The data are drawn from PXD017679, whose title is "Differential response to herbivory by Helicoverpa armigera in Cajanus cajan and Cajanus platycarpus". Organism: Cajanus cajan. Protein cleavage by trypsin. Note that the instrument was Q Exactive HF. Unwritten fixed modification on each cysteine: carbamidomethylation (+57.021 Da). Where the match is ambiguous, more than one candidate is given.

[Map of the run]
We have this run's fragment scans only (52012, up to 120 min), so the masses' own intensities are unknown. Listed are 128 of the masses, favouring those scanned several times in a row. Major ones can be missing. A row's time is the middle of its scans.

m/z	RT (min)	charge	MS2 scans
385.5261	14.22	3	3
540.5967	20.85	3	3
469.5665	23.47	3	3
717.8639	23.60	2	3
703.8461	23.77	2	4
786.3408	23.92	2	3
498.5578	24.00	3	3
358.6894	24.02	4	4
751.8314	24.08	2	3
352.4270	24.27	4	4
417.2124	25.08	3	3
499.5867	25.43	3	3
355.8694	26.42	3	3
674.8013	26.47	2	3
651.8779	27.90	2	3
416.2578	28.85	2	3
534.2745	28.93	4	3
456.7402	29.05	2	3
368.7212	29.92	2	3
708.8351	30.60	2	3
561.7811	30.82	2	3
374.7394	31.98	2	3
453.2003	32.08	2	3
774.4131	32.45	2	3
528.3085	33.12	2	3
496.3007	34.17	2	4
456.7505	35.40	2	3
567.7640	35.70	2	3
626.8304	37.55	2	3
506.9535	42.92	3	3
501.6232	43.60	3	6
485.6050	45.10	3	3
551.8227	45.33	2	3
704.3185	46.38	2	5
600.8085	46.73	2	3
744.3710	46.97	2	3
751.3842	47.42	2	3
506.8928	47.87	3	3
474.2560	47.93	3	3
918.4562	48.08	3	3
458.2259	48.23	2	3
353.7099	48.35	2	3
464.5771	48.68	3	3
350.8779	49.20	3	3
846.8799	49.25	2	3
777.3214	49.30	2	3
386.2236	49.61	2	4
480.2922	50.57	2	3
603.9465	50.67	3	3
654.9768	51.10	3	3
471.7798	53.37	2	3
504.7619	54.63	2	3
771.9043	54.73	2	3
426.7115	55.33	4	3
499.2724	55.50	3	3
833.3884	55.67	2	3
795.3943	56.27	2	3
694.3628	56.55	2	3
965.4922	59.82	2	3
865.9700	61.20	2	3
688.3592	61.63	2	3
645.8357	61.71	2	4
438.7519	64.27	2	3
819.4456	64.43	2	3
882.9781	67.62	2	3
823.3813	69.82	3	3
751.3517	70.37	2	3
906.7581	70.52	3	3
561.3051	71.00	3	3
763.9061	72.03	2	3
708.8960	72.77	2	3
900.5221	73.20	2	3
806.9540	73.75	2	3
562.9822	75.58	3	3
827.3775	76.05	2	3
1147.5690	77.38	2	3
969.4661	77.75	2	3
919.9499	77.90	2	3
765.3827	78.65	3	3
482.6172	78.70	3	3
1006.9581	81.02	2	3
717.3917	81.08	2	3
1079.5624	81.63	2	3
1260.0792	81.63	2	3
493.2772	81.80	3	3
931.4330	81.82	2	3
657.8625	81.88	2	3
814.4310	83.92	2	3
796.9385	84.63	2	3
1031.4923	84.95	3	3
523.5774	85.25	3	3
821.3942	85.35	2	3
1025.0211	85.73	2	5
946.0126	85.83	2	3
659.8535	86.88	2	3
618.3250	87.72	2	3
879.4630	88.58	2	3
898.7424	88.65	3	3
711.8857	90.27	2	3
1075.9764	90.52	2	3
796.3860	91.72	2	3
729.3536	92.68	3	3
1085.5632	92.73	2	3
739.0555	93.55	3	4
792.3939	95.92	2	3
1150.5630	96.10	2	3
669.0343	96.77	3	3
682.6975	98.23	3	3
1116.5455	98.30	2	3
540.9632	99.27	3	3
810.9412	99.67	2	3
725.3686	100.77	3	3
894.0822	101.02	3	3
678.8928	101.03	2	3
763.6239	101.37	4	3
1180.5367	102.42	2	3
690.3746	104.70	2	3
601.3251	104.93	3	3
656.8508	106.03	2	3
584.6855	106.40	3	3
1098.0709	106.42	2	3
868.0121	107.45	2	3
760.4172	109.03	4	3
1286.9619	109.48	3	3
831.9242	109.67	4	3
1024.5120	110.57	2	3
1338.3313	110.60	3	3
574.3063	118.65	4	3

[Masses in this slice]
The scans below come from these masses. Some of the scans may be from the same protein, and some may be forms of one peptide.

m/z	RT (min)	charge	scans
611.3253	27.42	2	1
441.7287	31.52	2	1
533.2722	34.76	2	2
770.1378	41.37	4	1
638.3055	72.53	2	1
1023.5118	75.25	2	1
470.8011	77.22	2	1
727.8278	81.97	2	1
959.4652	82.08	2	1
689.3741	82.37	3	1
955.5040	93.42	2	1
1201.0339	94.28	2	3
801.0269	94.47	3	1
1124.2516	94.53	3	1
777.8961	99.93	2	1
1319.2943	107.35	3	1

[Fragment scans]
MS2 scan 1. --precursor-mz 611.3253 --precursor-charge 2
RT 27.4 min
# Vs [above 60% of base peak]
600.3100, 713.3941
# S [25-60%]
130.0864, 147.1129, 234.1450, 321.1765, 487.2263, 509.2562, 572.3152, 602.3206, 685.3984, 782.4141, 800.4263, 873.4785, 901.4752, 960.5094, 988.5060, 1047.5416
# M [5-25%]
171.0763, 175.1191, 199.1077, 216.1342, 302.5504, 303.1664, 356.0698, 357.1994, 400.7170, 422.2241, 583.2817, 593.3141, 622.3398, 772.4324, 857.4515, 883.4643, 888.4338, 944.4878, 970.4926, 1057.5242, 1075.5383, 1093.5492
Peptide matches:
#1 RESNILSTSSK (confidence 0.99)
From: PsbP C-terminal domain-containing protein (KK1_010571, A0A151TWA7)
What each peak is: y1-NH3 (130.0864); y1 (147.1129); y2-H2O (216.1342); y2 (234.1450); y3-H2O (303.1664); y3 (321.1765); b6(2+) (357.1994); b7(2+) (400.7170); y4 (422.2241); b4 (487.2263); y5 (509.2562); a5 (572.3152); b5-NH3 (583.2817); b5 (600.3100); prec-H2O(2+) (602.3206); y6 (622.3398); a6 (685.3984); b6 (713.3941); a7 (772.4324); b7-H2O (782.4141); b7 (800.4263); a8 (873.4785); b8-H2O (883.4643); b8 (901.4752); a9 (960.5094); b9-H2O (970.4926); b9 (988.5060); y10-H2O (1047.5416); b10-H2O (1057.5242); b10 (1075.5383)

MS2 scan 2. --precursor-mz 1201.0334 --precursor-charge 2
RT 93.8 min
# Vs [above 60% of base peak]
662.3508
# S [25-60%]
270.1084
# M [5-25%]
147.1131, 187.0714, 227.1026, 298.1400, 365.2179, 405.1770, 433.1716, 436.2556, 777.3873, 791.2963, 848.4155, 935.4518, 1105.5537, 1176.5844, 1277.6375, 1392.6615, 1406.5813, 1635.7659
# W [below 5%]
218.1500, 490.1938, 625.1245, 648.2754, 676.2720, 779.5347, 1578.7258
Peptide matches:
#1 GEFPGDYGWDTAGLSADPEAFAK (confidence 0.99)
From: Chlorophyll a-b binding protein, chloroplastic (KK1_014255, A0A151SVK6)
What each peak is: y1 (147.1131); b2 (187.0714); y2 (218.1500); internal PE (227.1026); internal PGD (270.1084); internal PEA (298.1400); y3 (365.2179); internal PGDY (433.1716); y4 (436.2556); internal PGDYG (490.1938); y6 (662.3508); internal PGDYGW (676.2720); y8 (848.4155); y9 (935.4518); y11 (1105.5537); y12 (1176.5844); y13 (1277.6375); y14 (1392.6615); y16 (1635.7659)

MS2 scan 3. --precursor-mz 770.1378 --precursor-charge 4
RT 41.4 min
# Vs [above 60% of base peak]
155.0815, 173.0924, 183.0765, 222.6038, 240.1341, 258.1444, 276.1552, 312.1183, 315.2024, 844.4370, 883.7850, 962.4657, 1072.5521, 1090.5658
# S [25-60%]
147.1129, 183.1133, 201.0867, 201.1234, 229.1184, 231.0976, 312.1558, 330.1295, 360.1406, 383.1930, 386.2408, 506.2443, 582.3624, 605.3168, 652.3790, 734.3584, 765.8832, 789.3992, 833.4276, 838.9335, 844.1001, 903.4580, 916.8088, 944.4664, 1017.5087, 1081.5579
Peptide matches: none found

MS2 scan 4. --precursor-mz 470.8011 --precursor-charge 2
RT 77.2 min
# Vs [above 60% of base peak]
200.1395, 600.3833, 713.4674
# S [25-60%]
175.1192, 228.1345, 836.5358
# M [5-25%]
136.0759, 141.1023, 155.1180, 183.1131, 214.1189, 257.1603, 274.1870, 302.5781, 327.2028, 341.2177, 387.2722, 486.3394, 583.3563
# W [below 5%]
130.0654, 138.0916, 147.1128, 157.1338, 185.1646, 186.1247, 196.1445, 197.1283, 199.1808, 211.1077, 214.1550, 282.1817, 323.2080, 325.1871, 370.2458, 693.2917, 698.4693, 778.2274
Peptide matches:
#1 NLINVIVR (confidence 0.99)
From: Disease resistance protein At5g66900 family (KK1_012974, A0A151THY9)
What each peak is: y1 (175.1192); internal NV-CO (186.1247); a2 (200.1395); b2-NH3 (211.1077); internal NV (214.1189); b2 (228.1345); y2-NH3 (257.1603); y2 (274.1870); b3-H2O (323.2080); internal INV (327.2028); b3 (341.2177); y3-NH3 (370.2458); y3 (387.2722); y4 (486.3394); y5-NH3 (583.3563); y5 (600.3833); y6 (713.4674)

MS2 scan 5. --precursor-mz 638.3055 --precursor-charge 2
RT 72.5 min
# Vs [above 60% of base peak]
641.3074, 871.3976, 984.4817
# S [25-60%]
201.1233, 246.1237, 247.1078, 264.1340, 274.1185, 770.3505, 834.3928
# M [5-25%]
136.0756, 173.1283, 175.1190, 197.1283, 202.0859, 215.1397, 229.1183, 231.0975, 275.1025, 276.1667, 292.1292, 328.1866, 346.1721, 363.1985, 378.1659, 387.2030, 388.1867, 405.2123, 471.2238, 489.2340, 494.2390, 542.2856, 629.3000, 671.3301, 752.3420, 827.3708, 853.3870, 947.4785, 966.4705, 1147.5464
Peptide matches:
#1 QYLTEFMSTR (confidence 0.99)
From: PsbP C-terminal domain-containing protein (KK1_010571, A0A151TWA7)
What each peak is: imm. Y (136.0756); y1 (175.1190); internal LT-H2O (197.1283); internal LT (215.1397); internal TE (231.0975); a2 (264.1340); b2-H2O (274.1185); b2-NH3 (275.1025); y2 (276.1667); b2 (292.1292); y3-NH3 (346.1721); y3 (363.1985); internal TEF (378.1659); b3-H2O (387.2030); b3-NH3 (388.1867); b3 (405.2123); b4-NH3 (489.2340); y4 (494.2390); prec-H2O(2+) (629.3000); y5 (641.3074); y6-H2O (752.3420); y6 (770.3505); y7-H2O (853.3870); y7 (871.3976); y8-H2O (966.4705); y8 (984.4817); y9 (1147.5464)

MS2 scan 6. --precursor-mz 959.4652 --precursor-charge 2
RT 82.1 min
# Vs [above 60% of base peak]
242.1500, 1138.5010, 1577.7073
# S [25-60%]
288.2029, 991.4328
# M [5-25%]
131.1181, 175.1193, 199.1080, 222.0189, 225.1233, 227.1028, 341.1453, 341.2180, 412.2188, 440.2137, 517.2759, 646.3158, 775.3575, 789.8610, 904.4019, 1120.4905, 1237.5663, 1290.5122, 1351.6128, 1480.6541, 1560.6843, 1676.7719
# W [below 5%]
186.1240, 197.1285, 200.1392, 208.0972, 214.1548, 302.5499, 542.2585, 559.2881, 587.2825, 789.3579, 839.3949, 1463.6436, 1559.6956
Peptide matches:
#1 LQVPENVFSEEENDLR (confidence 0.99)
From: PsbP C-terminal domain-containing protein (KK1_010571, A0A151TWA7)
What each peak is: y1 (175.1193); internal VP (197.1285); internal PE-CO (199.1080); a2 (214.1548); b2-NH3 (225.1233); internal PE (227.1028); b2 (242.1500); y2 (288.2029); internal PEN (341.1453); b3 (341.2180); internal VPEN (440.2137); y4 (517.2759); internal PENVF (587.2825); y5 (646.3158); y6 (775.3575); y13(2+) (789.3579); y13(2+) M+1 (789.8610); y7 (904.4019); y8 (991.4328); y9-H2O (1120.4905); y9 (1138.5010); y10 (1237.5663); y11 (1351.6128); y12 (1480.6541); y13-H2O (1559.6956); y13-NH3 (1560.6843); y13 (1577.7073); y14 (1676.7719)

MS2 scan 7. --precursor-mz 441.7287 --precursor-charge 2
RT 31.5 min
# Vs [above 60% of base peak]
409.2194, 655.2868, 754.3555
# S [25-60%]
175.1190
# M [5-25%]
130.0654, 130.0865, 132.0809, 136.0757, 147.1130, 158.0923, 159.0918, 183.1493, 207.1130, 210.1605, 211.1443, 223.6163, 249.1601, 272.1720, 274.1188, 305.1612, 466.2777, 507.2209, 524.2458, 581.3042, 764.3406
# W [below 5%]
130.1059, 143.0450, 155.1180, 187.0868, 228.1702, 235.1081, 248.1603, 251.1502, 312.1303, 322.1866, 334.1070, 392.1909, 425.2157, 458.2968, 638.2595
Peptide matches:
#1 KVMDSFR (confidence 0.99)
From: PsbP C-terminal domain-containing protein (KK1_010571, A0A151TWA7)
What each peak is: y1-NH3 (158.0923); y1 (175.1190); internal SF-CO (207.1130); b2-H2O (210.1605); b2-NH3 (211.1443); b2 (228.1702); internal SF (235.1081); y2-NH3 (305.1612); y2 (322.1866); internal MDS (334.1070); y3-NH3 (392.1909); y3 (409.2194); y4-NH3 (507.2209); y4 (524.2458); y5-NH3 (638.2595); y5 (655.2868); y6 (754.3555)

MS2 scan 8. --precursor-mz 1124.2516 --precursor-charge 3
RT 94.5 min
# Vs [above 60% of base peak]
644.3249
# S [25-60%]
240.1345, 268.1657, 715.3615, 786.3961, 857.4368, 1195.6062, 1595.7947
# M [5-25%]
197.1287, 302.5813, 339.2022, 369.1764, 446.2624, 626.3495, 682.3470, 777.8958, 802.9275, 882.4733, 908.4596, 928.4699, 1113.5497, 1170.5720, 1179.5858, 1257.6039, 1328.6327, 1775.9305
Peptide matches:
#1 NLGDLIANAAGGGAPAAVAVAPVAASGGGAAAAAPAAEEK with an M+1 precursor (confidence 0.90)
From: 60S acidic ribosomal protein P1-3 (KK1_011279, A0A151TYE0)
What each peak is: internal PV (197.1287); internal APA (240.1345); internal VAP (268.1657); internal PAAV (339.2022); internal PAAE (369.1764); b6 (626.3495); y6 (644.3249); y7 (715.3615); y8 (786.3961); y9 (857.4368); b9 (882.4733); y10 (928.4699); y13 (1113.5497); y14 (1170.5720); b14 (1195.6062); y15 (1257.6039); y16 (1328.6327); y19 (1595.7947)

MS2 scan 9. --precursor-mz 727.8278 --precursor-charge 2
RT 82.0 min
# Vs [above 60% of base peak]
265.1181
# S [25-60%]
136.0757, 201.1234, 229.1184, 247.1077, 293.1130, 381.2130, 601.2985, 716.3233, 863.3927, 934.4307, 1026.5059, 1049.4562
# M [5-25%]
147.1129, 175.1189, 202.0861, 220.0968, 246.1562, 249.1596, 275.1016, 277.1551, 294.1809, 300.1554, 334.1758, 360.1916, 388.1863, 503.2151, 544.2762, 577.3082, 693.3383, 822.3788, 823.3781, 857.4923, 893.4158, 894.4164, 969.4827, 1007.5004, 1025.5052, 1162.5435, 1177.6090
Peptide matches:
#1 EYIDAFDGYSFK (confidence 0.99)
From: PsbP C-terminal domain-containing protein (KK1_010571, A0A151TWA7)
What each peak is: imm. Y (136.0757); y1 (147.1129); internal ID-CO (201.1234); internal ID (229.1184); a2 (265.1181); b2-H2O (275.1016); y2-NH3 (277.1551); b2 (293.1130); y2 (294.1809); internal IDA (300.1554); y3 (381.2130); b3-H2O (388.1863); b4-H2O (503.2151); y4 (544.2762); y5 (601.2985); y6 (716.3233); y7 (863.3927); y8 (934.4307); y9 (1049.4562); y10 (1162.5435)

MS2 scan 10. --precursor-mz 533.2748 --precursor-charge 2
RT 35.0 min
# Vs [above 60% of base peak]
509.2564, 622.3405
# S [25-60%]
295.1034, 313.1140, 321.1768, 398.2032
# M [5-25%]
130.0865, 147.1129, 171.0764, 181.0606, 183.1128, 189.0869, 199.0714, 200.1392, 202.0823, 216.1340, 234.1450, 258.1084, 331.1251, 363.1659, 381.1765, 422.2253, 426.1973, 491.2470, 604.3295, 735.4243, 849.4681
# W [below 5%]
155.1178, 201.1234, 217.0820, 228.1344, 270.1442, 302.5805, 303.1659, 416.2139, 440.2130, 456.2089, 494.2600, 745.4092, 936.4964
Against scan 1, this peptide measures about 156.10 Da lighter. The peaks in common include that scan's y1, y2, y3, y4, y5 and y6. Moved by the same mass: scan 1's b4 to 331.1251 (b3 here).
Peptide matches:
#1 ESNILSTSSK (confidence 0.99)
From: PsbP C-terminal domain-containing protein (KK1_010571, A0A151TWA7)
What each peak is: y1-NH3 (130.0865); y1 (147.1129); internal LS-H2O (183.1128); a2 (189.0869); b2-H2O (199.0714); internal NI-CO (200.1392); internal LS (201.1234); internal SN (202.0823); y2-H2O (216.1340); b2 (217.0820); internal NI (228.1344); y2 (234.1450); y3-H2O (303.1659); b3-H2O (313.1140); y3 (321.1768); b3 (331.1251); y4 (422.2253); b4-H2O (426.1973); y5-H2O (491.2470); y5 (509.2564); y6-H2O (604.3295); y6 (622.3405); y7 (735.4243); y8 (849.4681); y9 (936.4964)

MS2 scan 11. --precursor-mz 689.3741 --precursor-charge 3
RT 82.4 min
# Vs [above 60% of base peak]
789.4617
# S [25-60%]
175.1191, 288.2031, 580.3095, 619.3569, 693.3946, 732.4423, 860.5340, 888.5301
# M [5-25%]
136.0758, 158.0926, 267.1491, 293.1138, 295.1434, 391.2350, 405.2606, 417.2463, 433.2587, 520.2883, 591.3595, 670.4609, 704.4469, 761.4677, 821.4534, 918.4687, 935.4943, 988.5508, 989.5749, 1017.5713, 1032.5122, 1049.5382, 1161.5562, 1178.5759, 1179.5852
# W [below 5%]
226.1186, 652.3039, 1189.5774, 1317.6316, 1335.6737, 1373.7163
Peptide matches:
#1 RYLSVLGVENNQLYELR (confidence 0.99)
From: PsbP C-terminal domain-containing protein (KK1_010571, A0A151TWA7)
What each peak is: imm. Y (136.0758); y1-NH3 (158.0926); y1 (175.1191); y2 (288.2031); internal YE (293.1138); a3 (405.2606); y3 (417.2463); b3 (433.2587); b4 (520.2883); y4 (580.3095); a5 (591.3595); b5 (619.3569); y5 (693.3946); a6 (704.4469); b6 (732.4423); a7 (761.4677); b7 (789.4617); y6 (821.4534); a8 (860.5340); b8 (888.5301); y7-NH3 (918.4687); y7 (935.4943); a9 (989.5749); b9 (1017.5713); y8-NH3 (1032.5122); y8 (1049.5382); y9-NH3 (1161.5562); y9 (1178.5759); y9 M+1 (1179.5852); b12 (1373.7163)

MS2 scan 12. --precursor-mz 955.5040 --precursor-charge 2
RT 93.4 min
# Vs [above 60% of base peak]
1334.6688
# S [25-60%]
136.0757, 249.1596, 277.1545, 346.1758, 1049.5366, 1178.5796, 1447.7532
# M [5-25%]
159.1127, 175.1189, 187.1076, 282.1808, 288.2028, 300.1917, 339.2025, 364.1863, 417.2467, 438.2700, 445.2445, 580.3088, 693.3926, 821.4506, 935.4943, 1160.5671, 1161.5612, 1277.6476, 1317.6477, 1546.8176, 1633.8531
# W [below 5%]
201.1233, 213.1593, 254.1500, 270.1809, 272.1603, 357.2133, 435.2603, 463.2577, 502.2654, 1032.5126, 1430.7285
Compared with scan 11, the neutral mass is about 156.11 Da lighter. The peaks in common include that scan's y2, y3, y4, y5, y6, y7, y8 and y9. Moved by the same mass: that scan's b3 to 277.1545 (b2 here), b4 to 364.1863 (b3 here), b5 to 463.2577 (b4 here).
Peptide matches:
#1 YLSVLGVENNQLYELR (confidence 0.99)
From: PsbP C-terminal domain-containing protein (KK1_010571, A0A151TWA7)
What each peak is: imm. Y (136.0757); internal SV-CO (159.1127); y1 (175.1189); internal SV (187.1076); internal LS (201.1233); internal VL (213.1593); a2 (249.1596); internal VLG (270.1809); b2 (277.1545); internal LSV-H2O (282.1808); y2 (288.2028); internal LSV (300.1917); b3-H2O (346.1758); internal SVLG (357.2133); b3 (364.1863); y3 (417.2467); a4 (435.2603); b4-H2O (445.2445); b4 (463.2577); y4 (580.3088); y5 (693.3926); y6 (821.4506); y7 (935.4943); y8-NH3 (1032.5126); y8 (1049.5366); y9-H2O (1160.5671); y9-NH3 (1161.5612); y9 (1178.5796); y10 (1277.6476); y11-NH3 (1317.6477); y11 (1334.6688); y12-NH3 (1430.7285); y12 (1447.7532); y13 (1546.8176); y14 (1633.8531)

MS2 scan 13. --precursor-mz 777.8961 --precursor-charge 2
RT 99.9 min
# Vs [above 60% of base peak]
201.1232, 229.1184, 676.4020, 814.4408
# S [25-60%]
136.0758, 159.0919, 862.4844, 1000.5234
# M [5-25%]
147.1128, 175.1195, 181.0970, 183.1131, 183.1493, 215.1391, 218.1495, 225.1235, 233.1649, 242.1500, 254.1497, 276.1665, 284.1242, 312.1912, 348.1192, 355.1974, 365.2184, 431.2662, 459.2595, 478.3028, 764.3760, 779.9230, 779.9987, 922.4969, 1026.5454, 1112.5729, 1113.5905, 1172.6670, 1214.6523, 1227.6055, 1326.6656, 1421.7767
Peptide matches:
#1 VEVDSYWPTLFAK (confidence 0.99)
From: 60S acidic ribosomal protein P1-3 (KK1_011279, A0A151TYE0)
What each peak is: imm. Y (136.0758); y1 (147.1128); imm. W (159.0919); a2 (201.1232); internal TL (215.1391); y2 (218.1495); b2 (229.1184); internal PTL (312.1912); y3 (365.2184); internal PTLF (459.2595); y4 (478.3028); y6 (676.4020); y7 (862.4844); y9 (1112.5729); y10 (1227.6055); y11 (1326.6656)

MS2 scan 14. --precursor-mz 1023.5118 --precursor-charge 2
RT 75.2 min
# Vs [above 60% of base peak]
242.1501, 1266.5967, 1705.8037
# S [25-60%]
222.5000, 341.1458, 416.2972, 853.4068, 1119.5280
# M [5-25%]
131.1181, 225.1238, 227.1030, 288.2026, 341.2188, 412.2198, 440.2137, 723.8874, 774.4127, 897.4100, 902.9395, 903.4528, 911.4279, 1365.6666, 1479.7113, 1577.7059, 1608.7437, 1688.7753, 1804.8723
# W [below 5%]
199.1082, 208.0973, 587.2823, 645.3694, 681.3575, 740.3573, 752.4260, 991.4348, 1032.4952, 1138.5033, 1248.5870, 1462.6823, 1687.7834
Relative to scan 6, the neutral mass is about 128.09 Da heavier. The peaks in common include that scan's b2 and b3. Shifted by that mass: that scan's y2 to 416.2972 (y3 here), y4 to 645.3694 (y5 here), y5 to 774.4127 (y6 here), y6 to 903.4528 (y7 here), y7 to 1032.4952 (y8 here).
Peptide matches:
#1 LQVPENVFSEEENDLRK (confidence 0.99)
From: PsbP C-terminal domain-containing protein (KK1_010571, A0A151TWA7)
What each peak is: internal PE-CO (199.1082); b2-NH3 (225.1238); internal PE (227.1030); b2 (242.1501); internal PEN (341.1458); b3 (341.2188); y3 (416.2972); internal VPEN (440.2137); internal PENVF (587.2823); y5 (645.3694); b6 (681.3575); y12(2+) (740.3573); y6 (774.4127); y14(2+) (853.4068); y15(2+) (902.9395); y7 (903.4528); y8 (1032.4952); y9 (1119.5280); y10-H2O (1248.5870); y10 (1266.5967); y11 (1365.6666); y12-NH3 (1462.6823); y12 (1479.7113); y13 (1608.7437); y14-H2O (1687.7834); y14-NH3 (1688.7753); y14 (1705.8037); y15 (1804.8723)

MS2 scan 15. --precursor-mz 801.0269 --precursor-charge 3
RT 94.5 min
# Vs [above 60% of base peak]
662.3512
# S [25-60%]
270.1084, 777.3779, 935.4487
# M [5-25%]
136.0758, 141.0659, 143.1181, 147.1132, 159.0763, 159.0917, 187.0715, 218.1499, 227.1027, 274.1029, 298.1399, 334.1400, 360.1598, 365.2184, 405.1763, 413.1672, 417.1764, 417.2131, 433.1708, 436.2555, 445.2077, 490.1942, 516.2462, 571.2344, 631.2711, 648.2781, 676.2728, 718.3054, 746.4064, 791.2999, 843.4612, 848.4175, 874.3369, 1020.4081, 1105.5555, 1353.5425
Same neutral mass as scan 2, at another charge. Recurring here: scan 2's y1, y2, y3, y4, y6, y8, y9 and y11.
Peptide matches:
#1 GEFPGDYGWDTAGLSADPEAFAK (confidence 0.99)
From: Chlorophyll a-b binding protein, chloroplastic (KK1_014255, A0A151SVK6)
What each peak is: imm. Y (136.0758); y1 (147.1132); a2 (159.0763); imm. W (159.0917); b2 (187.0715); y2 (218.1499); internal PE (227.1027); internal PGD (270.1084); internal SAD (274.1029); internal PEA (298.1399); b3 (334.1400); y3 (365.2184); internal ADPE (413.1672); internal FPGD (417.1764); internal PGDY (433.1708); y4 (436.2555); internal PEAF (445.2077); internal PGDYG (490.1942); internal PEAFA (516.2462); y6 (662.3512); internal PGDYGW (676.2728); y7 (777.3779); y8 (848.4175); y9 (935.4487); y11 (1105.5555); b13 (1353.5425)

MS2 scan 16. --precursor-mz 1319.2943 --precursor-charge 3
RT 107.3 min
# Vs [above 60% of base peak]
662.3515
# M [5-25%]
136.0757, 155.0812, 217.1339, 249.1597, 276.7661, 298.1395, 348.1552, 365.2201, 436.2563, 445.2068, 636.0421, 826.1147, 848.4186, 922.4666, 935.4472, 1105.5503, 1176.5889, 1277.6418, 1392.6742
Peptide matches:
#1 YLGPFSAQTPSYLKGEFPGDYGWDTAGLSADPEAFAK with an M+2 precursor (confidence 0.90)
From: Chlorophyll a-b binding protein, chloroplastic (KK1_014255, A0A151SVK6)
What each peak is: imm. Y (136.0757); internal GP (155.0812); a2 (249.1597); internal PEA (298.1395); internal PSY (348.1552); y3 (365.2201); y4 (436.2563); internal PEAF (445.2068); y6 (662.3515); y8 (848.4186); y9 (935.4472); y11 (1105.5503); y12 (1176.5889); y13 (1277.6418); y14 (1392.6742)

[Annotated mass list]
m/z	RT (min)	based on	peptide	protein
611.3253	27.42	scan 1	RESNILSTSSK	PsbP C-terminal domain-containing protein (A0A151TWA7)
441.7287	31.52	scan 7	KVMDSFR	PsbP C-terminal domain-containing protein (A0A151TWA7)
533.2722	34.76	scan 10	ESNILSTSSK	PsbP C-terminal domain-containing protein (A0A151TWA7)
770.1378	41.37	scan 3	unassigned	-
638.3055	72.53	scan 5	QYLTEFMSTR	PsbP C-terminal domain-containing protein (A0A151TWA7)
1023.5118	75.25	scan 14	LQVPENVFSEEENDLRK	PsbP C-terminal domain-containing protein (A0A151TWA7)
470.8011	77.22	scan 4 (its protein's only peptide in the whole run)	NLINVIVR	Disease resistance protein At5g66900 family (A0A151THY9) (rests on one peptide)
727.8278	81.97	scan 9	EYIDAFDGYSFK	PsbP C-terminal domain-containing protein (A0A151TWA7)
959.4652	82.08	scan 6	LQVPENVFSEEENDLR	PsbP C-terminal domain-containing protein (A0A151TWA7)
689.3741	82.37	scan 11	RYLSVLGVENNQLYELR	PsbP C-terminal domain-containing protein (A0A151TWA7)
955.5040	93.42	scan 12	YLSVLGVENNQLYELR	PsbP C-terminal domain-containing protein (A0A151TWA7)
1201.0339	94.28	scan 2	GEFPGDYGWDTAGLSADPEAFAK	Chlorophyll a-b binding protein, chloroplastic (A0A151SVK6)
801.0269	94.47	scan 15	GEFPGDYGWDTAGLSADPEAFAK	Chlorophyll a-b binding protein, chloroplastic (A0A151SVK6)
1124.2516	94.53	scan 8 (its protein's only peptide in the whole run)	NLGDLIANAAGGGAPAAVAVAPVAASGGGAAAAAPAAEEK with an M+1 precursor	60S acidic ribosomal protein P1-3 (A0A151TYE0) (rests on one peptide)
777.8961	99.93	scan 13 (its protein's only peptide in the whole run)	VEVDSYWPTLFAK	60S acidic ribosomal protein P1-3 (A0A151TYE0) (rests on one peptide)
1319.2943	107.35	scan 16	YLGPFSAQTPSYLKGEFPGDYGWDTAGLSADPEAFAK with an M+2 precursor	Chlorophyll a-b binding protein, chloroplastic (A0A151SVK6)

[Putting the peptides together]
- Scans 1, 5, 6, 7, 9, 10, 11, 12 and 14: 9 peptides of PsbP C-terminal domain-containing protein (KK1_010571, A0A151TWA7). These scans cover residues 26-37, 95-104, 109-119 and 159-198 of its 204 residues.
- Scans 2, 15 and 16: 2 peptides of Chlorophyll a-b binding protein, chloroplastic (KK1_014255, A0A151SVK6). These scans cover residues 59-95 of its 241 residues.
- Scans 8 and 13: 2 peptides of 60S acidic ribosomal protein P1-3 (KK1_011279, A0A151TYE0). These scans cover residues 36-48 and 54-93 of its 112 residues.